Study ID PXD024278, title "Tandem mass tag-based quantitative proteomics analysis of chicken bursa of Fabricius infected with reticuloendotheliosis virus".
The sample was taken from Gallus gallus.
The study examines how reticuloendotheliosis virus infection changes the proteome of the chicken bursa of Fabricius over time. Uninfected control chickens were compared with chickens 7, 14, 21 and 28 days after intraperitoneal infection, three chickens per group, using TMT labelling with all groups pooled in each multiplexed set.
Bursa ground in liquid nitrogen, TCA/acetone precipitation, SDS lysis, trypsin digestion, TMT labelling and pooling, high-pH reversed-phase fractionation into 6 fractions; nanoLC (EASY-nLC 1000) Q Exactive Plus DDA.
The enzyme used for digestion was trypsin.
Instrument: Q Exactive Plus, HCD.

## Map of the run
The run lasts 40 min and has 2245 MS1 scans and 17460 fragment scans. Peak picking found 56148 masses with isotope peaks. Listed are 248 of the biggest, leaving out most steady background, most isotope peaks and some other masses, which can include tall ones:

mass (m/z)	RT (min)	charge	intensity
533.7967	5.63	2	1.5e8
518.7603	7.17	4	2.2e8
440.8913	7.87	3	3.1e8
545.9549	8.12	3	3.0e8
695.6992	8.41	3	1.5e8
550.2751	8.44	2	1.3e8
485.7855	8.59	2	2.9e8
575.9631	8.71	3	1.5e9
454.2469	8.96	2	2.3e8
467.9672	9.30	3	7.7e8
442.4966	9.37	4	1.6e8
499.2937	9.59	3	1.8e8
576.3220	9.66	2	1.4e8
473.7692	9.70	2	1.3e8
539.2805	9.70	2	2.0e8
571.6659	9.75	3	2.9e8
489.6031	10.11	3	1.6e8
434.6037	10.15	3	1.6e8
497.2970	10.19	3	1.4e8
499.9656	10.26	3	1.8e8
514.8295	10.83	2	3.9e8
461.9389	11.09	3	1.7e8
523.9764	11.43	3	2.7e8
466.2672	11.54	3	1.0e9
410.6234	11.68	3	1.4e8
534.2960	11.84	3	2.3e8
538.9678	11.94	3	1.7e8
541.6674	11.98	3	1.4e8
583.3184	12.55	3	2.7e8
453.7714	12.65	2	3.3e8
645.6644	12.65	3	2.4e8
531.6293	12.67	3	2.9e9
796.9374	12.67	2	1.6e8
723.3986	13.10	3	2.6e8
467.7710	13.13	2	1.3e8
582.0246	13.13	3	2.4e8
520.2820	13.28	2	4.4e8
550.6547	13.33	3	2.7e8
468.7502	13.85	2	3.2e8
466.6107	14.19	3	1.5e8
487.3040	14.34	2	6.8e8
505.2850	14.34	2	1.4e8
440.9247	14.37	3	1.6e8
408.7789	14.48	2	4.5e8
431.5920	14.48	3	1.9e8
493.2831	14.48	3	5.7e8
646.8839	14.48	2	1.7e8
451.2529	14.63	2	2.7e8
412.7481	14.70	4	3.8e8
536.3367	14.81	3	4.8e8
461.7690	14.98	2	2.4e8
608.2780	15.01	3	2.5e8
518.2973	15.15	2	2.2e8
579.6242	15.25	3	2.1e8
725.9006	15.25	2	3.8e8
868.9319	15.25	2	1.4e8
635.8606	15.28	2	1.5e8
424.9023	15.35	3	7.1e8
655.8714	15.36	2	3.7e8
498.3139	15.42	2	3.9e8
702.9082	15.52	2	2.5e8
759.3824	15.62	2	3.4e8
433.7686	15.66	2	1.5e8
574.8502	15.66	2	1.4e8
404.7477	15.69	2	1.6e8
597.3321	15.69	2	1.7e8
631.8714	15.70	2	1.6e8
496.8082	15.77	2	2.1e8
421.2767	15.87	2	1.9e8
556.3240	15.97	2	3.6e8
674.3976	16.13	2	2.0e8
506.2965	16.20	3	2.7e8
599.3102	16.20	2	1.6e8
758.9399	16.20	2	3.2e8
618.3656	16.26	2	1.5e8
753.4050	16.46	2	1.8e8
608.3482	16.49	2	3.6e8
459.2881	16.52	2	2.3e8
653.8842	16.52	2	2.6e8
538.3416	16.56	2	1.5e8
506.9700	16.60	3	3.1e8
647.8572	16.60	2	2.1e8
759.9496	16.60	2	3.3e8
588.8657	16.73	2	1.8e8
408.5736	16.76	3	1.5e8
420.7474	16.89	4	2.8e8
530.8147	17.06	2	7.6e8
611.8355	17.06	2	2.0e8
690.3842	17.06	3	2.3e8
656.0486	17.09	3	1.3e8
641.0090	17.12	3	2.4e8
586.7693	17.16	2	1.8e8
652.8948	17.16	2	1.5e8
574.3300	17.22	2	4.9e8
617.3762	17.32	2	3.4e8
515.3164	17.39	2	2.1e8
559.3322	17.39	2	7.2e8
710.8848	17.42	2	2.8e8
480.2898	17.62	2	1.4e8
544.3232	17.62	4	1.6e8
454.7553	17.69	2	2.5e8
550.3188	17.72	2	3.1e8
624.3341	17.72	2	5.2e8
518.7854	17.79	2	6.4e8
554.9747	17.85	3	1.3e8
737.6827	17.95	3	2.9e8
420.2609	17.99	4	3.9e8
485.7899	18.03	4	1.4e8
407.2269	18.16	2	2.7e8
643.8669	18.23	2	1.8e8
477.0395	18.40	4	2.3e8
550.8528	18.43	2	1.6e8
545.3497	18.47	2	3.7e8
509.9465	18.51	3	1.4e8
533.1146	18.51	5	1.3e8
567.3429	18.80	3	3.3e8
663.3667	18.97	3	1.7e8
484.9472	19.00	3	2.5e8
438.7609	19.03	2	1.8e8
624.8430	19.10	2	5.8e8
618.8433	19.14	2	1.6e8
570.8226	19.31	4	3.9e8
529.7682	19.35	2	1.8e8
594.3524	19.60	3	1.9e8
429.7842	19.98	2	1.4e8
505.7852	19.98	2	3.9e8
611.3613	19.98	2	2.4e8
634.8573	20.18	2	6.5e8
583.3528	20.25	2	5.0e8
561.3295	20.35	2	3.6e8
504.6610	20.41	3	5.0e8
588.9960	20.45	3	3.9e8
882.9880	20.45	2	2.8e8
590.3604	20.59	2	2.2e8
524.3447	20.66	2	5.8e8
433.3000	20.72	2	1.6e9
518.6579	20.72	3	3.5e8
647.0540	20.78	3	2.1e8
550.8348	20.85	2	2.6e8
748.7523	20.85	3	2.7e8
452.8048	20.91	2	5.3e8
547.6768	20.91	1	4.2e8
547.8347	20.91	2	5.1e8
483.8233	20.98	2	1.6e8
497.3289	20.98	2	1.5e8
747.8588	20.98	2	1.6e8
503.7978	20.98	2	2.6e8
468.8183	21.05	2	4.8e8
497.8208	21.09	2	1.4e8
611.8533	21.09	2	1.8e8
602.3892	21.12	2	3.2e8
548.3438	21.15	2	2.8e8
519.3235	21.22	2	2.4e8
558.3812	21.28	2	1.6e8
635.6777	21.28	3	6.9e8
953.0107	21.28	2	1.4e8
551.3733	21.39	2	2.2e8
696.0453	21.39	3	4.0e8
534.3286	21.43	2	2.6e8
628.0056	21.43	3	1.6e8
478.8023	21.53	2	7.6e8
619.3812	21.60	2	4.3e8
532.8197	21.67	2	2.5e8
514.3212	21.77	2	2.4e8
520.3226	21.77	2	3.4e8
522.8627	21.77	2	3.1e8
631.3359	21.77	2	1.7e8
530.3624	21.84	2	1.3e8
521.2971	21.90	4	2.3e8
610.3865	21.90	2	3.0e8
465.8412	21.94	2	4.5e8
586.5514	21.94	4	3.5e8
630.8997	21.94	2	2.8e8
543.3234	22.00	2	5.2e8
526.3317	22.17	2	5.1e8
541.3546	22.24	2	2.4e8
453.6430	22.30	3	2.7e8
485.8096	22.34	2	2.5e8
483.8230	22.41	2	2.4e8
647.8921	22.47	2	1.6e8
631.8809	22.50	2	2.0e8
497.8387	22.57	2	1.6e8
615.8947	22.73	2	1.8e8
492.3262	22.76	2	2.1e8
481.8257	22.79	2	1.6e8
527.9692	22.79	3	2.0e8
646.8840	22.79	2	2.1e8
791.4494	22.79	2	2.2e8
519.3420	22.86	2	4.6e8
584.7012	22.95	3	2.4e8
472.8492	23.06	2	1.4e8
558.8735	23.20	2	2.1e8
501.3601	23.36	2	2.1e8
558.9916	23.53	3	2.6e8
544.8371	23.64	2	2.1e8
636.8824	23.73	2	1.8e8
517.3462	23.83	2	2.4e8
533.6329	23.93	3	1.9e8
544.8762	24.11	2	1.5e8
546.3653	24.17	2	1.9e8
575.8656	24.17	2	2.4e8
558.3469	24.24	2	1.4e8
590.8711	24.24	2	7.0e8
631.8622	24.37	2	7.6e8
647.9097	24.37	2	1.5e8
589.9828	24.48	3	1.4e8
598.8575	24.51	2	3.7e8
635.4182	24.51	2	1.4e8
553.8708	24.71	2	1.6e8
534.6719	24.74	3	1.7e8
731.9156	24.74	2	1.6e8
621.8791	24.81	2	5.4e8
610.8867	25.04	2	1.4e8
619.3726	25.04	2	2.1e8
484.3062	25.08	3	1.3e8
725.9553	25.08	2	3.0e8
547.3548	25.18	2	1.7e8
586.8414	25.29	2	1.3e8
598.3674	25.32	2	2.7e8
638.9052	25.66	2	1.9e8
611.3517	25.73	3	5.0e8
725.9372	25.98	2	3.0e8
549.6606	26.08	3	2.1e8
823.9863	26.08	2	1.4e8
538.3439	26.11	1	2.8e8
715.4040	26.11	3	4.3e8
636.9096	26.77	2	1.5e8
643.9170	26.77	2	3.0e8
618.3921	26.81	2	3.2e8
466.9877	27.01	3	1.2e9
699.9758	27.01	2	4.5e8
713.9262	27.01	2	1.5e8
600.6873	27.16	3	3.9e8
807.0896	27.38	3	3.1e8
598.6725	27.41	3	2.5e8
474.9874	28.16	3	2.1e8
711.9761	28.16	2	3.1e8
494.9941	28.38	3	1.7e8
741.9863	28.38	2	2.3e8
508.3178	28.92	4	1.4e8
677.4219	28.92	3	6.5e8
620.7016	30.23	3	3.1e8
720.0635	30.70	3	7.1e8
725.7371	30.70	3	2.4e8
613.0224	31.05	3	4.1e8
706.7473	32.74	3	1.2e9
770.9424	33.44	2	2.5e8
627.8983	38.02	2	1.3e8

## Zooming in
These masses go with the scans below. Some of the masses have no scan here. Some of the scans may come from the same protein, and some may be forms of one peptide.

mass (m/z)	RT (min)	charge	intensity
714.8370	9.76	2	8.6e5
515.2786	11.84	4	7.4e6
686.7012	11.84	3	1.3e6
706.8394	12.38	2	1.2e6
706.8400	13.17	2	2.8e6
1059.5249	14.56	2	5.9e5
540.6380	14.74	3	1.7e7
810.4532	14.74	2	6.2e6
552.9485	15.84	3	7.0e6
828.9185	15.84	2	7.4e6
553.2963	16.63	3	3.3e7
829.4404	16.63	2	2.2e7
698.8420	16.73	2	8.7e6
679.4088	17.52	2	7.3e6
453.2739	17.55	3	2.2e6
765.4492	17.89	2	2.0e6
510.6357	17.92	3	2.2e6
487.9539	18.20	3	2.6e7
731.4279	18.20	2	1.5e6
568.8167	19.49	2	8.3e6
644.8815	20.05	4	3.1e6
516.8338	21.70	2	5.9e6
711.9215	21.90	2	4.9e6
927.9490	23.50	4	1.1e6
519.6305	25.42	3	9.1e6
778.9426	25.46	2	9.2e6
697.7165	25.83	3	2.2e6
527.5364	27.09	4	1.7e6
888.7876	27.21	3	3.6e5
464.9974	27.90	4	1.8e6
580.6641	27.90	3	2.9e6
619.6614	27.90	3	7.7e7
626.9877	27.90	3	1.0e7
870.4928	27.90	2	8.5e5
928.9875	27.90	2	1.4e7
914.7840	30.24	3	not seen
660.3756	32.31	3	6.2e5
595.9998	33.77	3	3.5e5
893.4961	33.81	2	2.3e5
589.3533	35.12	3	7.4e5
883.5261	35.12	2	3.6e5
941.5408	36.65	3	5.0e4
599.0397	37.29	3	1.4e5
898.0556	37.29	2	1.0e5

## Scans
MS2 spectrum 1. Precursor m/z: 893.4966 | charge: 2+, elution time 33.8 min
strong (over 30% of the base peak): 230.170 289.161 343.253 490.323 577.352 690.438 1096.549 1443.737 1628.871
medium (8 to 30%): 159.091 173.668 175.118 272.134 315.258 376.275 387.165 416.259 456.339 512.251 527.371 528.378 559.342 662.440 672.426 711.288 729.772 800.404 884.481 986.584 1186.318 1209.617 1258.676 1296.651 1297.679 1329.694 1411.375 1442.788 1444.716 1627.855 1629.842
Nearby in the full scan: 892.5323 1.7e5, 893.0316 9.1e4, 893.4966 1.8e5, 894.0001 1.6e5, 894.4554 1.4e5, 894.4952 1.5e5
Peak labels: W immonium (159.091); y1+ (175.118); tag ion (230.170); y2-NH3+ (272.134); y2+ (289.161); a1+ (315.258); b1+ (343.253); y3-NH3+ (387.165); b2+ (490.323); internal PLWN[Deamidated] (512.251); b3-H2O+ (559.342); b3+ (577.352); a4+ (662.440); b4-H2O+ (672.426); b4+ (690.438); y6+ (800.404); prec-H2O++ (884.481); b7+ (986.584); y9+ (1096.549); y12+ (1443.737)
ID: [TMT6plex]-LFSLPAQPLWN[Deamidated]NR, probability 99%
Source protein: RAD21 cohesin complex component (RAD21, A0A1D5PM87)

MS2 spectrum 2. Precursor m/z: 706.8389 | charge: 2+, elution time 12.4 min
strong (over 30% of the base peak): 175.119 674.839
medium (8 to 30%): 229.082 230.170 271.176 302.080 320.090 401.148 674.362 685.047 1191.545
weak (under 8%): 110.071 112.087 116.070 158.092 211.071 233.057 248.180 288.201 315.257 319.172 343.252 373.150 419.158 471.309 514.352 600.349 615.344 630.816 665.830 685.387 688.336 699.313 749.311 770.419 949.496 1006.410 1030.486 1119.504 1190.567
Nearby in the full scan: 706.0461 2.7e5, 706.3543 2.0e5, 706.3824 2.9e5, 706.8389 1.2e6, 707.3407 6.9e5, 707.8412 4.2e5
Peak labels: R-NH3 immonium (112.087); y1-NH3+ (158.092); y1+ (175.119); tag ion (230.170); a1+ (315.257); y3+ (319.172); b1+ (343.252); b2+ (471.309); b3+ (600.349); prec-CH4SO++ (674.839); b5-CH4SO+ (770.419)
ID: [TMT6plex]-LQESM[Oxidation]MEGSR, probability 60%; else [TMT6plex]-LQESMM[Oxidation]EGSR, probability 40%
Source protein: RAD21 cohesin complex component (RAD21, A0A1D5PM87)

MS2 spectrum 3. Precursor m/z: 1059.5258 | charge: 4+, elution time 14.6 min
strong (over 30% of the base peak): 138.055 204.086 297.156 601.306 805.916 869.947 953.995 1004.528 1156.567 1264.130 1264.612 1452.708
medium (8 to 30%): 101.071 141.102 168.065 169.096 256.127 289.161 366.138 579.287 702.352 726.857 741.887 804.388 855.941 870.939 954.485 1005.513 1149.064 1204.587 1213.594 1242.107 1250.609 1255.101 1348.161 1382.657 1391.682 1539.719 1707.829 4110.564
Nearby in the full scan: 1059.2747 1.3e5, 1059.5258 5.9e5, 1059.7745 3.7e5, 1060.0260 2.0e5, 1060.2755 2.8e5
Peak labels: Q immonium (101.071); internal PA-CO (141.102); internal PA (169.096); internal PAS (256.127); y3+ (289.161); internal QPA (297.156); y6+ (601.306); y7+ (702.352); y14++ (726.857); b11++ (741.887); b5+ (804.388); b12++ (805.916); b13++ (869.947); b15++ (953.995); b16++ (1004.528); b19++ (1149.064); y11+ (1156.567); b20-H2O++ (1204.587); b20++ (1213.594); b21-H2O++ (1255.101); b21++ (1264.130); b23++ (1348.161); b24-H2O++ (1382.657); b24++ (1391.682); y14+ (1452.708); y15+ (1539.719); y17+ (1707.829)
ID: [TMT6plex]-TQSEEPRPQSLQQPATSTTETPASPAQPTQQTPNTGGR at M+1, probability 90%
Source protein: Cyclic AMP-dependent transcription factor ATF-2 (ATF2, O93602)

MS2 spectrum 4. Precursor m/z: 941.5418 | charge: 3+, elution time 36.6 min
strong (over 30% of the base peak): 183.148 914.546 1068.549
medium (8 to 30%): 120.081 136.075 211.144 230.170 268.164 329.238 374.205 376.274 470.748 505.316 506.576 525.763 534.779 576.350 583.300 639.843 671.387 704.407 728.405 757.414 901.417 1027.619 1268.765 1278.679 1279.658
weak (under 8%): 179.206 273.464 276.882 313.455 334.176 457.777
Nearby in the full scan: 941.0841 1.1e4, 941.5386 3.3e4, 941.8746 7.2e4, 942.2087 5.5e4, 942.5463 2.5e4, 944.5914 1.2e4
Peak labels: Y immonium (136.075); internal PI-CO (183.148); internal PI (211.144); tag ion (230.170); internal PLG (268.164); b1+ (329.238); internal YIG (334.176); internal PIY (374.205); y1+ (376.274); y7++ (457.777); y2+ (505.316); y3+ (576.350); b5+ (671.387); y5+ (704.407); b6+ (728.405); y7+ (914.546); y8+ (1027.619); b9+ (1068.549); y11+ (1268.765); b11+ (1278.679)
ID: [TMT6plex]-VLGGDGPDQPIYIGAIIPLGAAEK[TMT6plex], probability 99%
Source protein: Membrane-associated guanylate kinase, WW and PDZ domain-containing protein 3 (MAGI3, A0A8V1A385)

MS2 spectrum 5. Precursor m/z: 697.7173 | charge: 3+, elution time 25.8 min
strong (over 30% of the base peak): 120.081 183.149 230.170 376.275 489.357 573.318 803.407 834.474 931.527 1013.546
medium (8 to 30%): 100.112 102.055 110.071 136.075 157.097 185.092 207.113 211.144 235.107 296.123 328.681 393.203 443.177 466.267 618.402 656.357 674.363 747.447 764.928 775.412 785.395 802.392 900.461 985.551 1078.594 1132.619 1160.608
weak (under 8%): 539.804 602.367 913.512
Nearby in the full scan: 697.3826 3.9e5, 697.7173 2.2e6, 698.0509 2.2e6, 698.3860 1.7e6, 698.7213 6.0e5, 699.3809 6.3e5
Peak labels: E immonium (102.055); F immonium (120.081); internal PS-CO (157.097); internal PL-CO (183.149); internal PS (185.092); internal PL (211.144); tag ion (230.170); y1+ (376.275); internal PSEE (443.177); y6++ (466.267); y2+ (489.357); y7++ (539.804); b4+ (573.318); y3+ (618.402); b5-H2O+ (656.357); b5+ (674.363); y4+ (747.447); a6+ (775.412); b6-H2O+ (785.395); b6+ (803.407); y5+ (834.474); b7+ (900.461); y6-H2O+ (913.512); y6+ (931.527); a8+ (985.551); b8+ (1013.546); y7+ (1078.594); a9+ (1132.619); b9+ (1160.608)
ID: [TMT6plex]-ASGQTEPLFPSEEIK[TMT6plex], probability 99%
Source protein: Formin (LD, Q05858)

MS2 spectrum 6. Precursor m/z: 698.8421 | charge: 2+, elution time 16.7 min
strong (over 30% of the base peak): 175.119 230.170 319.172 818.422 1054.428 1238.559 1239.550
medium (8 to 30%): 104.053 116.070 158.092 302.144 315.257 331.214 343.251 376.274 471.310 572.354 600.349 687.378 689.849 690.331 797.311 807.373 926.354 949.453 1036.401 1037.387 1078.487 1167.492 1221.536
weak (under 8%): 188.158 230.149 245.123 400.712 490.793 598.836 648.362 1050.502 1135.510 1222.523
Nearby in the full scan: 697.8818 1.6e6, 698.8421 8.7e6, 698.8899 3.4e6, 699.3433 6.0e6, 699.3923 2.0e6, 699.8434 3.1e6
Peak labels: M immonium (104.053); y1-NH3+ (158.092); y1+ (175.119); tag ion (230.170); y2-NH3+ (245.123); y3-NH3+ (302.144); a1+ (315.257); y3+ (319.172); b1+ (343.251); b2+ (471.310); a3+ (572.354); b3+ (600.349); b4+ (687.378); prec-H2O++ (689.849); prec-NH3++ (690.331); y7+ (797.311); b5+ (818.422); y8+ (926.354); b6+ (949.453); y9-H2O+ (1036.401); y9-NH3+ (1037.387); a7+ (1050.502); y9+ (1054.428); b7+ (1078.487); b8+ (1135.510)
ID: [TMT6plex]-LQESMMEGSR, probability 99%
Source protein: RAD21 cohesin complex component (RAD21, A0A1D5PM87)

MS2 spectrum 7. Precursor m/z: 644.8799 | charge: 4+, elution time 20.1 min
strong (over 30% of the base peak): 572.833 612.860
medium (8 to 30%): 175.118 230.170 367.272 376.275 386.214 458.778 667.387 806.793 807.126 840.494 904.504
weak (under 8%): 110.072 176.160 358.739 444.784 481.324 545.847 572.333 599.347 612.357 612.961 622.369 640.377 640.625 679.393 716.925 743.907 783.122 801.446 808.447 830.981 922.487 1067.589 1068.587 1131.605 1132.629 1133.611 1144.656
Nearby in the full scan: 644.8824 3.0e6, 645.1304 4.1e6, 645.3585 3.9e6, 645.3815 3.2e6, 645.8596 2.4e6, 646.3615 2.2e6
Peak labels: tag ion (230.170); b2++ (358.739); y2++ (367.272); y1+ (376.275); b4++ (458.778); y4++ (481.324); y5++ (545.847); b6++ (572.833); b7++ (622.369); prec-H2O++++ (640.377); prec-NH3++++ (640.625); y7++ (667.387); b8++ (679.393); y8++ (716.925); b9++ (743.907); y10++ (830.981); b12++ (922.487); b6+ (1144.656)
ID: [TMT6plex]-K[TMT6plex]EAELDVNEELDK[TMT6plex]K[TMT6plex], probability 99%
Source protein: Lissencephaly-1 homolog (PAFAH1B1, Q9PTR5)

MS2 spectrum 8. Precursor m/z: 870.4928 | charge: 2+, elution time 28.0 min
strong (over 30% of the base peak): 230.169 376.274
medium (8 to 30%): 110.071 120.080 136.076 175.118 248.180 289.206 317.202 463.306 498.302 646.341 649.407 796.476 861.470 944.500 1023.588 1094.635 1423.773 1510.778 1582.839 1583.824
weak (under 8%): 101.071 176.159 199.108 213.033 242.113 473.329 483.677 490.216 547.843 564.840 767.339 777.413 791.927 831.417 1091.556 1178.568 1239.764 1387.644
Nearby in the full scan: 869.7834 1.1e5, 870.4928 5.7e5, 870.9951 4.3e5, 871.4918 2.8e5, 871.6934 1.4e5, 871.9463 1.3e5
Peak labels: F immonium (120.080); tag ion (230.169); a1+ (289.206); b1+ (317.202); y1+ (376.274); y2+ (463.306); b4+ (646.341); y4+ (649.407); y5+ (796.476); b7+ (831.417); prec-H2O++ (861.470); b8+ (944.500); y8+ (1023.588); b9+ (1091.556); y9+ (1094.635); y12+ (1423.773)
ID: [TMT6plex]-SPTMAGGLFSVSK[TMT6plex], probability 99%
Source protein: Polypeptide N-acetylgalactosaminyltransferase (GALNT12, A0A8V0XT35)

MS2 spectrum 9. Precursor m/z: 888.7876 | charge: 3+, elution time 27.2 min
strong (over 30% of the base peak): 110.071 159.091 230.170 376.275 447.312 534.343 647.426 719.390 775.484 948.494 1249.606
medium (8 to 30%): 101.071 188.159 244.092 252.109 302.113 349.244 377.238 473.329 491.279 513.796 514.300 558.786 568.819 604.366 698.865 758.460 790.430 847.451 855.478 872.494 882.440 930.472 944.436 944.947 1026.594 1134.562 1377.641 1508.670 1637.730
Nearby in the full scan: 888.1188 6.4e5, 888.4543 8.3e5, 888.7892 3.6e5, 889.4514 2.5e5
Peak labels: Q immonium (101.071); H immonium (110.071); W immonium (159.091); tag ion (230.170); internal DQ (244.092); internal HN (252.109); internal WD (302.113); a1+ (349.244); y1+ (376.275); b1+ (377.238); y2+ (447.312); b2+ (491.279); y7++ (513.796); y7++ isotope (514.300); y3+ (534.343); y8-H2O++ (568.819); b3+ (604.366); y4+ (647.426); y10-NH3++ (698.865); b4+ (719.390); y5-NH3+ (758.460); y5+ (775.484); b5+ (790.430); b6+ (847.451); y6-NH3+ (872.494); prec-NH3+++ (882.440); b7-H2O+ (930.472); b14++ (944.436); b7+ (948.494); y7+ (1026.594); b8+ (1134.562); b9+ (1249.606); b10+ (1377.641)
ID: [TMT6plex]-FNLDAGTWDQMQHNQLSAK[TMT6plex] at M+2, probability 99%
Source protein: CD1g molecule (CD1G, A0A8V0XFV3)

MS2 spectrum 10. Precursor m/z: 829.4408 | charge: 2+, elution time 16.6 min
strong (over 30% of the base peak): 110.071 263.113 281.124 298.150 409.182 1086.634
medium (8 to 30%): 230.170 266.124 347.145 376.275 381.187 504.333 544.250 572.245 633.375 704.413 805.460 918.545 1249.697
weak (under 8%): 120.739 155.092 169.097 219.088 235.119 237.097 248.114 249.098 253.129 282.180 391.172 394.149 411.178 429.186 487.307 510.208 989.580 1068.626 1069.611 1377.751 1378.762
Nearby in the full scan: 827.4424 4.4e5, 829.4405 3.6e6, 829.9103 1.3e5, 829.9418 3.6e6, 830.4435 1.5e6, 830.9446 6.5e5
Peak labels: H immonium (110.071); internal PA (169.097); tag ion (230.170); a2+ (253.129); b2-H2O+ (263.113); internal HQ (266.124); b2+ (281.124); internal PAL (282.180); y1+ (376.275); a3+ (381.187); b3-H2O+ (391.172); b3+ (409.182); internal HQY (429.186); y2-NH3+ (487.307); y2+ (504.333); a4+ (544.250); b4+ (572.245); y3+ (633.375); y4+ (704.413); y5+ (805.460); y6+ (918.545); y7+ (989.580); y8-H2O+ (1068.626); y8-NH3+ (1069.611); y8+ (1086.634); y9+ (1249.697); y10+ (1377.751); y10+ isotope (1378.762)
ID: [Acetyl]-THQYPALTAEQK[TMT6plex], probability 99%
Source protein: Fructose-bisphosphate aldolase (ALDOC, A0A8V1AIR0)

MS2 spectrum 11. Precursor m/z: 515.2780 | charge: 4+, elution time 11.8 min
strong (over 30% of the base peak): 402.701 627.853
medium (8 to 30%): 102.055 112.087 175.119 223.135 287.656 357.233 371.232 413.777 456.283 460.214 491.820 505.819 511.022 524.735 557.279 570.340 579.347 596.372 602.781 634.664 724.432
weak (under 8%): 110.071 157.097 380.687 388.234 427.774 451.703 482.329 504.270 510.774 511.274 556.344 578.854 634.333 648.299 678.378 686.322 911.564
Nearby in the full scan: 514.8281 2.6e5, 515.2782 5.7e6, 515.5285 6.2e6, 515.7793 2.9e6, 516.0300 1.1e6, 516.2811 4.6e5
Peak labels: E immonium (102.055); R-NH3 immonium (112.087); internal GV (157.097); y1+ (175.119); y3++ (223.135); y4++ (287.656); b4++ (371.232); y6++ (402.701); b5++ (427.774); y7-NH3++ (451.703); b6++ (456.283); y7++ (460.214); b2-NH3+ (482.329); b7++ (505.819); prec-H2O++++ (510.774); prec-NH3++++ (511.022); prec-NH3++++ isotope (511.274); y8++ (524.735); y4-NH3+ (557.279); b8++ (570.340); b3-NH3+ (596.372); y10++ (602.781); b9++ (627.853); b10++ (678.378); y5-NH3+ (686.322); b4-NH3+ (724.432); b6+ (911.564)
ID: [TMT6plex]-RLNQIGVEN[Deamidated]TEENRR, probability 99%
Source protein: Fructose-bisphosphate aldolase (ALDOC, A0A8V1AIR0)

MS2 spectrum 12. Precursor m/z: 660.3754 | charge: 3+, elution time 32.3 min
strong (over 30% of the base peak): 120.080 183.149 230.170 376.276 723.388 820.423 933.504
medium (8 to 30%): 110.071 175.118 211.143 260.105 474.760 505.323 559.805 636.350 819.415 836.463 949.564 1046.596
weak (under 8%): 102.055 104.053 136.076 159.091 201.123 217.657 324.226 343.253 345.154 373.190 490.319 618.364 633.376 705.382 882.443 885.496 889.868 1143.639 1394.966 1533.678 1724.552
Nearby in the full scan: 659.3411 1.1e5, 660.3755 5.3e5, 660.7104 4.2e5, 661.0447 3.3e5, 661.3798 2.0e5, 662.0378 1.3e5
Peak labels: E immonium (102.055); M immonium (104.053); internal IP-CO (183.149); internal SL (201.123); internal IP (211.143); tag ion (230.170); internal IPL (324.226); y1+ (376.276); y2+ (505.323); b4+ (618.364); y3+ (636.350); y4-H2O+ (705.382); y4+ (723.388); b6+ (820.423); y5+ (836.463); b7+ (933.504); y6+ (949.564); y7+ (1046.596); b9+ (1143.639)
ID: [TMT6plex]-TSSLSDIPLLSMEK[TMT6plex], probability 99%
Source protein: Membrane-associated guanylate kinase, WW and PDZ domain-containing protein 3 (MAGI3, A0A8V1A385)

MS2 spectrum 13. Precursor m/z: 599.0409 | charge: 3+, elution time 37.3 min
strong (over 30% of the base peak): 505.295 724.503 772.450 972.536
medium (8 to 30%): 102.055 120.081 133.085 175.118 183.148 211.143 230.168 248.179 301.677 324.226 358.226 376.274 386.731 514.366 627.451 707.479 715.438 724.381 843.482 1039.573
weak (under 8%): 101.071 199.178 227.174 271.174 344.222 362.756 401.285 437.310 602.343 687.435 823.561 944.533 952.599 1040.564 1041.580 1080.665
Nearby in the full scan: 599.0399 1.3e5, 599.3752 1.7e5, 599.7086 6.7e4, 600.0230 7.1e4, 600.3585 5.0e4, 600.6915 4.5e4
Peak labels: Q immonium (101.071); E immonium (102.055); F immonium (120.081); y1+ (175.118); internal PI-CO (183.148); internal LL-CO (199.178); internal PI (211.143); internal LL (227.174); tag ion (230.168); y2-NH3+ (271.174); internal PLL (324.226); b1+ (358.226); y6++ (362.756); y3+ (401.285); internal PLLI (437.310); b2+ (505.295); y4+ (514.366); b3+ (602.343); y5+ (627.451); a4+ (687.435); y6-NH3+ (707.479); b4+ (715.438); y6+ (724.503); b5+ (772.450); y7+ (823.561); b6+ (843.482); a7+ (944.533); y8+ (952.599); b7+ (972.536); y10+ (1080.665)
ID: [TMT6plex]-QFPIGAEVPLLILR, probability 99%
Source protein: Membrane-associated guanylate kinase, WW and PDZ domain-containing protein 3 (MAGI3, A0A8V1A385)

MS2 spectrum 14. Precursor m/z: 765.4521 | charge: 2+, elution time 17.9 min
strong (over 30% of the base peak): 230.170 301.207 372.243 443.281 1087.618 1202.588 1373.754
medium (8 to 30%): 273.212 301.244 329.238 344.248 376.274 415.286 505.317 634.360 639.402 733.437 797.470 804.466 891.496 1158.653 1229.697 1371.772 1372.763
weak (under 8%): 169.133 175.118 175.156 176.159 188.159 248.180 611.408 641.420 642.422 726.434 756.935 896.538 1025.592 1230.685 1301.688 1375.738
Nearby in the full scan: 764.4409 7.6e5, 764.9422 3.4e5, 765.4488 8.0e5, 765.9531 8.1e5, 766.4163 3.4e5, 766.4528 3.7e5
Peak labels: tag ion (230.170); a1+ (273.212); b1+ (301.207); a2+ (344.248); b2+ (372.243); y1+ (376.274); a3+ (415.286); b3+ (443.281); y2+ (505.317); a5+ (611.408); y3+ (634.360); b5+ (639.402); b6+ (726.434); prec-NH3++ (756.935); b7+ (797.470); y5+ (804.466); y6+ (891.496); b8+ (896.538); y8+ (1087.618); y9+ (1158.653); y10+ (1229.697)
ID: [TMT6plex]-AAAPVSAVEEK[TMT6plex], probability 99%
Source protein: DNA-directed RNA polymerase subunit beta (POLR3B, A0A3Q2UB09)

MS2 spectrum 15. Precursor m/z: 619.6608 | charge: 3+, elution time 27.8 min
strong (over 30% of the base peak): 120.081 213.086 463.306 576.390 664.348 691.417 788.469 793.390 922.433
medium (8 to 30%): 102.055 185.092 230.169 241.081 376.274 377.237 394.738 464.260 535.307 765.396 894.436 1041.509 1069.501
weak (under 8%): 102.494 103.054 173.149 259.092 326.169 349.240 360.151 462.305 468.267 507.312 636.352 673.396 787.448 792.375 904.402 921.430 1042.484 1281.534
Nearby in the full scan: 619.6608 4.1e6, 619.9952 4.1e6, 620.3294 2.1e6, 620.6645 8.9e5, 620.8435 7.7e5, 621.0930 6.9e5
Peak labels: E immonium (102.055); F immonium (120.081); internal PD-CO (185.092); internal PD (213.086); tag ion (230.169); internal EE-H2O (241.081); internal EE (259.092); internal PDL (326.169); a1+ (349.240); y1+ (376.274); b1+ (377.237); y5++ (394.738); y2+ (463.306); y6++ (468.267); a3+ (507.312); b3+ (535.307); y3+ (576.390); a4+ (636.352); b4+ (664.348); y4+ (691.417); a5+ (765.396); y5+ (788.469); b5+ (793.390); a6+ (894.436); b6+ (922.433); a7+ (1041.509); b7+ (1069.501)
ID: [TMT6plex]-FSAEEEFPDLSK[TMT6plex], probability 99%
Source protein: Creatine kinase M-type (CKM, P00565)

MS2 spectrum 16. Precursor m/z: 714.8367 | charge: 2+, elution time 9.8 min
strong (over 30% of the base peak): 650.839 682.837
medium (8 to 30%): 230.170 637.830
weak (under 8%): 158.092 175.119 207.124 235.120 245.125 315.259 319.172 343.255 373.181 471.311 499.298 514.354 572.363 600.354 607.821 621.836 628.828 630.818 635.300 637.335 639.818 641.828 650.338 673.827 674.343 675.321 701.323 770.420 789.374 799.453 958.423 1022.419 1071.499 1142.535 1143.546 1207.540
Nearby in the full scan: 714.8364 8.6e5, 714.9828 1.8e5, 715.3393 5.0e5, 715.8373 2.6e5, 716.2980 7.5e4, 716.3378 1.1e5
Relative to scan 6, the neutral mass is about 31.99 Da heavier. Recurring here: that scan's b1+, b2+, b3+, y1+ and y3+.
Peak labels: y1-NH3+ (158.092); y1+ (175.119); tag ion (230.170); y2-NH3+ (245.125); a1+ (315.259); y3+ (319.172); b1+ (343.255); b2+ (471.311); a3+ (572.363); b3+ (600.354); prec-CH4SO++ (682.837); b5-CH4SO+ (770.420); y9-CH4SO+ (1022.419)
ID: [TMT6plex]-LQESM[Oxidation]M[Oxidation]EGSR, probability 90%
Source protein: RAD21 cohesin complex component (RAD21, A0A1D5PM87)

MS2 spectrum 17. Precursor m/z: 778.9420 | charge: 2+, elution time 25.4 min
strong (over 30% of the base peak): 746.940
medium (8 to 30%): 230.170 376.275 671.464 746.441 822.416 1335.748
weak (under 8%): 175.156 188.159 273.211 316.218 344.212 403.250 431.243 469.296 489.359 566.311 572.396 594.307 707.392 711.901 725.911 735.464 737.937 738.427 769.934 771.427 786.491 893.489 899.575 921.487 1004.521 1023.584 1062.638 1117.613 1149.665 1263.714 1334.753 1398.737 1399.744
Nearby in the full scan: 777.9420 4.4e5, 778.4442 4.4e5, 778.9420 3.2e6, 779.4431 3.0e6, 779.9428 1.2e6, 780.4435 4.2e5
Peak labels: tag ion (230.170); a1+ (316.218); b1+ (344.212); y1+ (376.275); a2+ (403.250); b2+ (431.243); y2+ (489.359); a3+ (566.311); y3-CH4SO+ (572.396); b3+ (594.307); y4-CH4SO+ (671.464); b4+ (707.392); y4+ (735.464); prec-CH4SO++ (746.940); prec-H2O++ (769.934); y5-CH4SO+ (786.491); b5+ (822.416); a6+ (893.489); y6-CH4SO+ (899.575); b6+ (921.487); b7-CH4SO+ (1004.521); y7-CH4SO+ (1062.638); b8-CH4SO+ (1117.613); y8-CH4SO+ (1149.665)
ID: [TMT6plex]-NSYLDVM[Oxidation]LK[TMT6plex], probability 99%
Source protein: Protein disulfide-isomerase A6 (PDIA6, A0A8V0XGH4)

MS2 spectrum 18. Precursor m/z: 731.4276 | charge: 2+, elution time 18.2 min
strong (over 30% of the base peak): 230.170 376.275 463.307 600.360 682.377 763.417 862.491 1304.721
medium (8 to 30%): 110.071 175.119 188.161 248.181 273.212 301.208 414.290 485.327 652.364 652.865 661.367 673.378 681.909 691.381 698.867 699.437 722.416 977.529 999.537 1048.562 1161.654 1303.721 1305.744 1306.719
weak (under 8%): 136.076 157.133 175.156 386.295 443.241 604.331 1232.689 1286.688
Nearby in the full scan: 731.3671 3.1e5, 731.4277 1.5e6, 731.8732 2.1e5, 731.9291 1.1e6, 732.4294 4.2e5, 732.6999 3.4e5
Peak labels: H immonium (110.071); Y immonium (136.076); tag ion (230.170); a1+ (273.212); b1+ (301.208); y1+ (376.275); a2+ (386.295); b2+ (414.290); y2+ (463.307); b3+ (485.327); b4+ (600.360); y4+ (699.437); prec-H2O++ (722.416); b5+ (763.417); b6+ (862.491); y6+ (977.529); b7+ (999.537); y7+ (1048.562); y8+ (1161.654)
ID: [TMT6plex]-ALADYVHSK[TMT6plex], probability 99%
Source protein: Alpha-galactosidase (GLA, A0A8V0YVV2)

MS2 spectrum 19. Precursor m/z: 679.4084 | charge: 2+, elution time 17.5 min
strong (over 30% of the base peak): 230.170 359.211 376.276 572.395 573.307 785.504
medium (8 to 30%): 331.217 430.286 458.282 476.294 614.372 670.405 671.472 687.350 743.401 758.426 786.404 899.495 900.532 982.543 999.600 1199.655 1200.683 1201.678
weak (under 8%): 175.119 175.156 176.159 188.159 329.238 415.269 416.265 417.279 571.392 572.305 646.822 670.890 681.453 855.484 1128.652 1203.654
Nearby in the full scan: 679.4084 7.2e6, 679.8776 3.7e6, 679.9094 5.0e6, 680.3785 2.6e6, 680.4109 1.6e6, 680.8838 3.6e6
Peak labels: tag ion (230.170); a1+ (331.217); b1+ (359.211); y1+ (376.276); a2+ (430.286); b2+ (458.282); y3+ (572.395); b3+ (573.307); prec-H2O++ (670.405); prec-NH3++ (670.890); y4+ (671.472); b4+ (687.350); y5+ (785.504); y6+ (900.532); b7+ (982.543); y7+ (999.600)
ID: [TMT6plex]-EVN[Deamidated]NVPVK[TMT6plex], probability 99%
Source protein: Nuclear migration protein nudC (NUDC, Q5ZIN1)

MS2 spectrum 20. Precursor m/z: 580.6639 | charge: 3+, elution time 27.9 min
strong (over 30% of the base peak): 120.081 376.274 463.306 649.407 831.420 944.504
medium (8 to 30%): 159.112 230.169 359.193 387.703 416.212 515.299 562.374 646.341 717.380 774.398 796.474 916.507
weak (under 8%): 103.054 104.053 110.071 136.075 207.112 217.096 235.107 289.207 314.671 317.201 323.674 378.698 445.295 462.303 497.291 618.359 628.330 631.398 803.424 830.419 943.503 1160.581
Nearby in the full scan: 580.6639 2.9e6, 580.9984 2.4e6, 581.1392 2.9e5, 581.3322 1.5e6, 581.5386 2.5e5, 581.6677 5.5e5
The same neutral mass as scan 8, in a different charge state and at about the same time. Shared peaks include that scan's b1+, b4+, b7+, b8+, y1+, y2+, y4+ and y5+.
Peak labels: M immonium (104.053); F immonium (120.081); internal FS-CO (207.112); internal FS-H2O (217.096); tag ion (230.169); internal FS (235.107); a1+ (289.207); b1+ (317.201); y1+ (376.274); y2-H2O+ (445.295); y2+ (463.306); b3-H2O+ (497.291); b3+ (515.299); y3+ (562.374); b4-H2O+ (628.330); y4-H2O+ (631.398); b4+ (646.341); y4+ (649.407); b5+ (717.380); b6+ (774.398); y5+ (796.474); a7+ (803.424); b7+ (831.420); a8+ (916.507); b8+ (944.504)
ID: [TMT6plex]-SPTMAGGLFSVSK[TMT6plex], probability 99%
Source protein: Polypeptide N-acetylgalactosaminyltransferase (GALNT12, A0A8V0XT35)

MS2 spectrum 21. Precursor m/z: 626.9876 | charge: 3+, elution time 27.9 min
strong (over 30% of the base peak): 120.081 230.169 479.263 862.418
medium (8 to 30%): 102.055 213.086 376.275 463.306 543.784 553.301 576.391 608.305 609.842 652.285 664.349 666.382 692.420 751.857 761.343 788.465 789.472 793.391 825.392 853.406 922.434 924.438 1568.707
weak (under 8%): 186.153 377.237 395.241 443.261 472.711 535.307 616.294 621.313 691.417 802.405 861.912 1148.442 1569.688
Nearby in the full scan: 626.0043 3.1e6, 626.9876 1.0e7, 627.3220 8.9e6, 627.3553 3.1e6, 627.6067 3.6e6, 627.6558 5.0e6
Peak labels: no ion series assigned
ID: none found

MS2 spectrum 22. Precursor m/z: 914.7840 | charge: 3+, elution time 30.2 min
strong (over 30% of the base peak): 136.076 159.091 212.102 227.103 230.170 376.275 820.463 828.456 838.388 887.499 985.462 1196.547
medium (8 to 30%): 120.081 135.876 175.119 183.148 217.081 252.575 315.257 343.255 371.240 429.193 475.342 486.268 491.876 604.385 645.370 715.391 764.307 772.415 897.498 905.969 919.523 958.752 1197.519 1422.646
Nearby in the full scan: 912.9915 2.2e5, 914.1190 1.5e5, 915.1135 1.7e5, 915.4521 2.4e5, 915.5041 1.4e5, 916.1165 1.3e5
Peak labels: no ion series assigned
ID: unknown

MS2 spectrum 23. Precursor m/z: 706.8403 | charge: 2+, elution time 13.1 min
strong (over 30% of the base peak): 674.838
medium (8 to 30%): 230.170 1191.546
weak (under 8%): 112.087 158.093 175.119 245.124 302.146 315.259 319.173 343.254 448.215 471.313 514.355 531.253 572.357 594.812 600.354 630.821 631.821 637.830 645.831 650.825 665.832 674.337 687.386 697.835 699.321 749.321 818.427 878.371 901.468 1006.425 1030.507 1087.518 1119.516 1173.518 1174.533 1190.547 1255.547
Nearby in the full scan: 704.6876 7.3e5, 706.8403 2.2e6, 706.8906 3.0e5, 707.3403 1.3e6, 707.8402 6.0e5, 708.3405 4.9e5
Compared with scan 16, this peptide measures about 15.99 Da lighter. The peaks in common include scan 16's b1+, b2+, b3+, y1+ and y3+.
Peak labels: R-NH3 immonium (112.087); y1-NH3+ (158.093); y1+ (175.119); tag ion (230.170); y2-NH3+ (245.124); y3-NH3+ (302.146); a1+ (315.259); y3+ (319.173); b1+ (343.254); y4+ (448.215); b2+ (471.313); y5-CH4SO+ (531.253); a3+ (572.357); b3+ (600.354); prec-CH4SO++ (674.838); b4+ (687.386); prec-H2O++ (697.835); y7-CH4SO+ (749.321); b5+ (818.427); y8-CH4SO+ (878.371); b6-CH4SO+ (901.468); y9-CH4SO+ (1006.425); b7-CH4SO+ (1030.507)
ID: [TMT6plex]-LQESMM[Oxidation]EGSR, probability 90%; else [TMT6plex]-LQESM[Oxidation]MEGSR, probability 10%
Source protein: RAD21 cohesin complex component (RAD21, A0A1D5PM87)

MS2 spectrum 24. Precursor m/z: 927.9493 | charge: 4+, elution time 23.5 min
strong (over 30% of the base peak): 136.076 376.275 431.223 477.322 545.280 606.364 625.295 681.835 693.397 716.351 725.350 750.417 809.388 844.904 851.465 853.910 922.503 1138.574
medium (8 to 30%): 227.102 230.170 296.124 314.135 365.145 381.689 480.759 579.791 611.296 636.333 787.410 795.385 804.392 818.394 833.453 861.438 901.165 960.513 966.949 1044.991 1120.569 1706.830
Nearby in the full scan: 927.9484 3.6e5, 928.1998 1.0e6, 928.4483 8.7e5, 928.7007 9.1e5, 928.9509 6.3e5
Peak labels: Y immonium (136.076); internal PE (227.102); tag ion (230.170); internal PES-H2O (296.124); internal PES (314.135); y1+ (376.275); b4++ (381.689); b5++ (431.223); y2+ (477.322); b6++ (480.759); b7++ (545.280); y3+ (606.364); b8++ (625.295); b9++ (681.835); y4+ (693.397); b10-H2O++ (716.351); b10++ (725.350); y5+ (750.417); b11-H2O++ (809.388); b11++ (818.394); y6-H2O+ (833.453); b12-H2O++ (844.904); y6+ (851.465); b12++ (853.910); b5+ (861.438); y7+ (922.503); b6+ (960.513); b14++ (966.949); b16-H2O++ (1044.991); y9-H2O+ (1120.569); y9+ (1138.574)
ID: [TMT6plex]-EHEHVVEC[Carbamidomethyl]ISWAPESSYSTISEATGSETK[TMT6plex], probability 99%
Source protein: Lissencephaly-1 homolog (PAFAH1B1, Q9PTR5)

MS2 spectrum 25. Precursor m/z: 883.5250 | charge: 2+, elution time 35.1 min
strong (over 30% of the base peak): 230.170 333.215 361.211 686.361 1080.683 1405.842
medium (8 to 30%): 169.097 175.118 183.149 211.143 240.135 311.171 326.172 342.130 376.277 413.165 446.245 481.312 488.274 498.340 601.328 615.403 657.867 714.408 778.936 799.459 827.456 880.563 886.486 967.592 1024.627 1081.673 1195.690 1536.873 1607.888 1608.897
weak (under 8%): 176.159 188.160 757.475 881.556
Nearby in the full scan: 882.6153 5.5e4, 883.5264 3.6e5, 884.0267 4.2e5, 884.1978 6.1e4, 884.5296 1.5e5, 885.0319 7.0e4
Peak labels: y1+ (175.118); internal PL-CO (183.149); internal PL (211.143); tag ion (230.170); internal PLD (326.172); a1+ (333.215); b1+ (361.211); y4-NH3+ (481.312); y4+ (498.340); b5+ (799.459); y8+ (880.563); b6+ (886.486); y9+ (967.592); y10+ (1080.683); y13+ (1405.842)
ID: [TMT6plex]-MPLDLSPLATPIIR, probability 99%
Source protein: Cyclic AMP-dependent transcription factor ATF-2 (ATF2, O93602)

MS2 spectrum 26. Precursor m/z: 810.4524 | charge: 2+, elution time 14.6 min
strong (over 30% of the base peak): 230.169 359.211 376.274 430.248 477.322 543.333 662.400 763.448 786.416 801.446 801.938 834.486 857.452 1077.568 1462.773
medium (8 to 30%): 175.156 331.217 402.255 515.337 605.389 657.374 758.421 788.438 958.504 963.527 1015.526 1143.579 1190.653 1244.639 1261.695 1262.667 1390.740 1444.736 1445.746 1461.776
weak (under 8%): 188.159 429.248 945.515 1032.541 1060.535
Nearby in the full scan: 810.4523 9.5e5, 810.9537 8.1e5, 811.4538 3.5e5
Peak labels: tag ion (230.169); a1+ (331.217); b1+ (359.211); y1+ (376.274); a2+ (402.255); b2+ (430.248); y2+ (477.322); a3+ (515.337); b3+ (543.333); b4+ (657.374); y4+ (662.400); a5+ (758.421); y5+ (763.448); b5+ (786.416); prec-H2O++ (801.446); prec-NH3++ (801.938); y6+ (834.486); b6+ (857.452); y7-H2O+ (945.515); b7+ (958.504); y7+ (963.527); b8+ (1015.526); y8-NH3+ (1060.535); y8+ (1077.568); b9+ (1143.579); y9+ (1190.653); y10+ (1261.695)
ID: [TMT6plex]-EALNEATGQTK[TMT6plex], probability 99%
Source protein: Laminin subunit alpha 3 (LAMA3, A0A8V0XIV7)

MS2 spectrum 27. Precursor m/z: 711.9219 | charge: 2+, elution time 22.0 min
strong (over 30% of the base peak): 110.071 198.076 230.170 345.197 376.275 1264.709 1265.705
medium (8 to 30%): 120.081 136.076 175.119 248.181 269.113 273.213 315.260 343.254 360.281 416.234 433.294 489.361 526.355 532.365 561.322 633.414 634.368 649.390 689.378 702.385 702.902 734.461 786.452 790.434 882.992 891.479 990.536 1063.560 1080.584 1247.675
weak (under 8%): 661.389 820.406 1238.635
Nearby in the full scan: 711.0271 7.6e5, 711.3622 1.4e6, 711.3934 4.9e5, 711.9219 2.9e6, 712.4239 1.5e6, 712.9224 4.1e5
Peak labels: tag ion (230.170); a1+ (315.260); b1+ (343.254); y1+ (376.275); y2+ (433.294); y3+ (532.365); b2+ (561.322); y4+ (633.414); a3+ (661.389); b3+ (689.378); prec-H2O++ (702.902); y5+ (734.461); b4+ (790.434); b5+ (891.479); b6+ (990.536); y7-NH3+ (1063.560); y7+ (1080.584)
ID: [TMT6plex]-LW[Dioxidation]QTTVGK[TMT6plex], probability 90%
Source protein: Serine-threonine kinase receptor-associated protein (STRAP, Q5ZL33)

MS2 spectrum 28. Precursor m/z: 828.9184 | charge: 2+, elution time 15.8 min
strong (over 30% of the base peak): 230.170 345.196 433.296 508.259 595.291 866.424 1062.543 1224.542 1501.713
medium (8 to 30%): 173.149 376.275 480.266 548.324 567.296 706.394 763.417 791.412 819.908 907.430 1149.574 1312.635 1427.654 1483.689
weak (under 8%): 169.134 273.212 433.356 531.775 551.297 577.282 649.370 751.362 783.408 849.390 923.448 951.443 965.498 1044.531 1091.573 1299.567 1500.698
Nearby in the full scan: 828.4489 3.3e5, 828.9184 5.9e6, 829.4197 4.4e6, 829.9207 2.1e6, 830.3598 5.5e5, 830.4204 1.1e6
Peak labels: tag ion (230.170); b1+ (345.196); y1+ (376.275); y2+ (433.296); a2+ (480.266); b2+ (508.259); y8++ (531.775); y3+ (548.324); a3+ (567.296); b3-H2O+ (577.282); b3+ (595.291); y4+ (649.370); y5+ (706.394); a5+ (763.417); b5+ (791.412); prec-H2O++ (819.908); y6-NH3+ (849.390); y6+ (866.424); a6+ (923.448); b6+ (951.443); y7+ (965.498); y8-H2O+ (1044.531); y8+ (1062.543); y9+ (1149.574); b9+ (1224.542); y10+ (1312.635)
ID: [TMT6plex]-DYSPVC[Carbamidomethyl]GTDGK[TMT6plex], probability 99%
Source protein: Trypsin inhibitor ClTI-1 (P85000)

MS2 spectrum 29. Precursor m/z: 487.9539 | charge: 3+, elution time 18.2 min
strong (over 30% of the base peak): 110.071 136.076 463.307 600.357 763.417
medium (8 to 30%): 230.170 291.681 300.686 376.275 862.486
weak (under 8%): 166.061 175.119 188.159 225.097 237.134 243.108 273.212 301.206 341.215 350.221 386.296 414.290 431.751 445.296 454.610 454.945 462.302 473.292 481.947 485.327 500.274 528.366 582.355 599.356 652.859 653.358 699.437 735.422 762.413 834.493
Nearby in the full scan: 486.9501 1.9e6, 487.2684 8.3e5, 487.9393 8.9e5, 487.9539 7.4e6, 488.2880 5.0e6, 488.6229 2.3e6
Same neutral mass as scan 18, at another charge and at about the same time. Shared peaks include scan 18's b2+, b3+, b4+, b5+, b6+, y1+, y2+ and y4+.
Peak labels: H immonium (110.071); Y immonium (136.076); internal HS (225.097); tag ion (230.170); internal VH (237.134); a1+ (273.212); y3-H2O++ (291.681); y3++ (300.686); b1+ (301.206); y4-H2O++ (341.215); y4++ (350.221); y1+ (376.275); a2+ (386.296); b2+ (414.290); y5++ (431.751); y2-H2O+ (445.296); y2+ (463.307); prec-H2O+++ (481.947); b3+ (485.327); b7++ (500.274); y3-H2O+ (582.355); b4+ (600.357); y4+ (699.437); a5+ (735.422); b5+ (763.417); a6+ (834.493); b6+ (862.486)
ID: [TMT6plex]-ALADYVHSK[TMT6plex], probability 99%
Source protein: Alpha-galactosidase (GLA, A0A8V0YVV2)

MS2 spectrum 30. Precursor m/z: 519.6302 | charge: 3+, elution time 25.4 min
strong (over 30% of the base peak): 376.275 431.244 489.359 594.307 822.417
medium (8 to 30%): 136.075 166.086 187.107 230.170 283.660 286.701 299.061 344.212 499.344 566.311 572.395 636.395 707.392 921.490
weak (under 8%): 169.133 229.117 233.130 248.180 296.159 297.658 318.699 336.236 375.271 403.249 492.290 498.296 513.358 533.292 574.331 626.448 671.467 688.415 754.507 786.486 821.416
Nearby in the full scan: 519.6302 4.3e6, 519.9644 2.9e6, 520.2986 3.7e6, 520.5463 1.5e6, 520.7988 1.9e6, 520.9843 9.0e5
Same neutral mass as scan 17, at another charge and at about the same time. Recurring here: that scan's b1+, b2+, b3+, b4+, b5+, b6+, y1+ and y2+.
Peak labels: Y immonium (136.075); internal LD (229.117); tag ion (230.170); y3-CH4SO++ (286.701); y3++ (318.699); b1+ (344.212); y1+ (376.275); a2+ (403.249); b2+ (431.244); y2+ (489.359); prec-CH4SO+++ (498.296); a3+ (566.311); y3-CH4SO+ (572.395); b3+ (594.307); y3+ (636.395); y4-CH4SO+ (671.467); b4+ (707.392); y5-CH4SO+ (786.486); b5+ (822.417); b6+ (921.490)
ID: [TMT6plex]-NSYLDVM[Oxidation]LK[TMT6plex], probability 99%
Source protein: Protein disulfide-isomerase A6 (PDIA6, A0A8V0XGH4)

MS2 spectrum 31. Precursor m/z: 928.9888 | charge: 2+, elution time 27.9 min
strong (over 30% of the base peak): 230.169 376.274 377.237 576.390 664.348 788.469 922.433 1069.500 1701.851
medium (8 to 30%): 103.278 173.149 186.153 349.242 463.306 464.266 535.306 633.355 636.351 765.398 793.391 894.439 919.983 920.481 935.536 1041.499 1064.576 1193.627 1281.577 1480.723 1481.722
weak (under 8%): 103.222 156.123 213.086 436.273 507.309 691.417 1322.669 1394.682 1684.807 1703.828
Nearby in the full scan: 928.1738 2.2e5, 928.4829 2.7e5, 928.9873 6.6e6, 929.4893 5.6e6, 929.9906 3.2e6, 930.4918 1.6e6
The same neutral mass as scan 15, at another charge and at about the same time. Shared peaks include that scan's b5+, b6+, b7+, y1+, y2+, y3+, y4+ and y5+.
Peak labels: internal PD (213.086); tag ion (230.169); a1+ (349.242); y1+ (376.274); b1+ (377.237); a2+ (436.273); y2+ (463.306); b2+ (464.266); a3+ (507.309); b3+ (535.306); y3+ (576.390); a4+ (636.351); b4+ (664.348); y4+ (691.417); a5+ (765.398); y5+ (788.469); b5+ (793.391); a6+ (894.439); prec-H2O++ (919.983); prec-H2O++ isotope (920.481); b6+ (922.433); y6+ (935.536); a7+ (1041.499); y7+ (1064.576); b7+ (1069.500); y8+ (1193.627); b9+ (1281.577); y9+ (1322.669); y11+ (1480.723); y11+ isotope (1481.722)
ID: [TMT6plex]-FSAEEEFPDLSK[TMT6plex], probability 99%
Source protein: Creatine kinase M-type (CKM, P00565)

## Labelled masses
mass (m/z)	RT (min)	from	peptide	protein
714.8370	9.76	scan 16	[TMT6plex]-LQESM[Oxidation]M[Oxidation]EGSR	RAD21
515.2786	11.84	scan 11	[TMT6plex]-RLNQIGVEN[Deamidated]TEENRR	ALDOC
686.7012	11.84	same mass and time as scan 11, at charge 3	[TMT6plex]-RLNQIGVEN[Deamidated]TEENRR	ALDOC
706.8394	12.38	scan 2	[TMT6plex]-LQESM[Oxidation]MEGSR (site uncertain)	RAD21
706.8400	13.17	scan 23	[TMT6plex]-LQESMM[Oxidation]EGSR (site uncertain)	RAD21
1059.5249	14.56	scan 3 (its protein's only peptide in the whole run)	[TMT6plex]-TQSEEPRPQSLQQPATSTTETPASPAQPTQQTPNTGGR at M+1	ATF2 (rests on one peptide)
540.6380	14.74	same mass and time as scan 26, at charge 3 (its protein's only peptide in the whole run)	[TMT6plex]-EALNEATGQTK[TMT6plex]	LAMA3 (rests on one peptide)
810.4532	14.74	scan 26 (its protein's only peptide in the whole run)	[TMT6plex]-EALNEATGQTK[TMT6plex]	LAMA3 (rests on one peptide)
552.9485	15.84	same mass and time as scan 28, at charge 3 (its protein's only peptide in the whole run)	[TMT6plex]-DYSPVC[Carbamidomethyl]GTDGK[TMT6plex]	Trypsin inhibitor ClTI-1 (P85000) (rests on one peptide)
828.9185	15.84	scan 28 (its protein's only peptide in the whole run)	[TMT6plex]-DYSPVC[Carbamidomethyl]GTDGK[TMT6plex]	Trypsin inhibitor ClTI-1 (P85000) (rests on one peptide)
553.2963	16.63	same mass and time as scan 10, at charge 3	[Acetyl]-THQYPALTAEQK[TMT6plex]	ALDOC
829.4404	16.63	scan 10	[Acetyl]-THQYPALTAEQK[TMT6plex]	ALDOC
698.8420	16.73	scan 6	[TMT6plex]-LQESMMEGSR	RAD21
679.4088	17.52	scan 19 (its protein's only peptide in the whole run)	[TMT6plex]-EVN[Deamidated]NVPVK[TMT6plex]	NUDC (rests on one peptide)
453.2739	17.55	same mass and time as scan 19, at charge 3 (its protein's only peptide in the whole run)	[TMT6plex]-EVN[Deamidated]NVPVK[TMT6plex]	NUDC (rests on one peptide)
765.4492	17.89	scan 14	[TMT6plex]-AAAPVSAVEEK[TMT6plex]	POLR3B
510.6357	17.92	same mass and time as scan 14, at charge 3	[TMT6plex]-AAAPVSAVEEK[TMT6plex]	POLR3B
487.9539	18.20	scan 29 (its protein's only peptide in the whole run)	[TMT6plex]-ALADYVHSK[TMT6plex]	GLA (rests on one peptide)
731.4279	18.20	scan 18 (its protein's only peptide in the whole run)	[TMT6plex]-ALADYVHSK[TMT6plex]	GLA (rests on one peptide)
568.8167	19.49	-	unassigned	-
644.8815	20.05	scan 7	[TMT6plex]-K[TMT6plex]EAELDVNEELDK[TMT6plex]K[TMT6plex]	PAFAH1B1
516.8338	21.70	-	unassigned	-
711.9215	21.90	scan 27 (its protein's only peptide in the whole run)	[TMT6plex]-LW[Dioxidation]QTTVGK[TMT6plex]	STRAP (rests on one peptide)
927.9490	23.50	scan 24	[TMT6plex]-EHEHVVEC[Carbamidomethyl]ISWAPESSYSTISEATGSETK[TMT6plex]	PAFAH1B1
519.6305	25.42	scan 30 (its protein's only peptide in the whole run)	[TMT6plex]-NSYLDVM[Oxidation]LK[TMT6plex]	PDIA6 (rests on one peptide)
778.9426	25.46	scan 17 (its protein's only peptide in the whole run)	[TMT6plex]-NSYLDVM[Oxidation]LK[TMT6plex]	PDIA6 (rests on one peptide)
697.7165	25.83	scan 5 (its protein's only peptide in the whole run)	[TMT6plex]-ASGQTEPLFPSEEIK[TMT6plex]	LD (rests on one peptide)
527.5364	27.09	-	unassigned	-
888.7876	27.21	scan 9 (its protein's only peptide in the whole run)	[TMT6plex]-FNLDAGTWDQMQHNQLSAK[TMT6plex] at M+2	CD1G (rests on one peptide)
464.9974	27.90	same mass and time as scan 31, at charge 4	[TMT6plex]-FSAEEEFPDLSK[TMT6plex]	CKM
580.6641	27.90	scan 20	[TMT6plex]-SPTMAGGLFSVSK[TMT6plex]	GALNT12
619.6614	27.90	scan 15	[TMT6plex]-FSAEEEFPDLSK[TMT6plex]	CKM
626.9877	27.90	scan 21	unassigned	-
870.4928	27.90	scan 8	[TMT6plex]-SPTMAGGLFSVSK[TMT6plex]	GALNT12
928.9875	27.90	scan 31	[TMT6plex]-FSAEEEFPDLSK[TMT6plex]	CKM
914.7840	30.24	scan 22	unassigned	-
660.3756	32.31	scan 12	[TMT6plex]-TSSLSDIPLLSMEK[TMT6plex]	MAGI3
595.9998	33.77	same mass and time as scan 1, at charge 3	[TMT6plex]-LFSLPAQPLWN[Deamidated]NR	RAD21
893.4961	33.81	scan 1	[TMT6plex]-LFSLPAQPLWN[Deamidated]NR	RAD21
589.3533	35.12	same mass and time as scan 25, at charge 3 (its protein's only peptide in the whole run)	[TMT6plex]-MPLDLSPLATPIIR	ATF2 (rests on one peptide)
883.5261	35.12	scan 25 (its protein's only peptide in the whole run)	[TMT6plex]-MPLDLSPLATPIIR	ATF2 (rests on one peptide)
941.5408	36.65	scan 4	[TMT6plex]-VLGGDGPDQPIYIGAIIPLGAAEK[TMT6plex]	MAGI3
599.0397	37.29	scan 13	[TMT6plex]-QFPIGAEVPLLILR	MAGI3
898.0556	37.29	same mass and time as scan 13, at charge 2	[TMT6plex]-QFPIGAEVPLLILR	MAGI3

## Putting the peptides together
- Scans 1, 2, 6, 16 and 23: 2 peptides of RAD21 cohesin complex component (RAD21, A0A1D5PM87). These scans cover residues 371-383 and 452-461 of its 633 residues.
- Scans 3 and 25: 2 peptides of Cyclic AMP-dependent transcription factor ATF-2 (ATF2, O93602). These scans cover residues 89-102 and 287-324 of its 487 residues.
- Scans 4, 12 and 13: 3 peptides of Membrane-associated guanylate kinase, WW and PDZ domain-containing protein 3 (MAGI3, A0A8V1A385). These scans cover residues 644-657, 742-765 and 1383-1396 of its 1466 residues.
- Scans 7 and 24: 2 peptides of Lissencephaly-1 homolog (PAFAH1B1, Q9PTR5). These scans cover residues 33-46 and 274-302 of its 410 residues.
- Scans 10 and 11: 2 peptides of Fructose-bisphosphate aldolase (ALDOC, A0A8V1AIR0). These scans cover residues 9-20 and 50-64 of its 371 residues.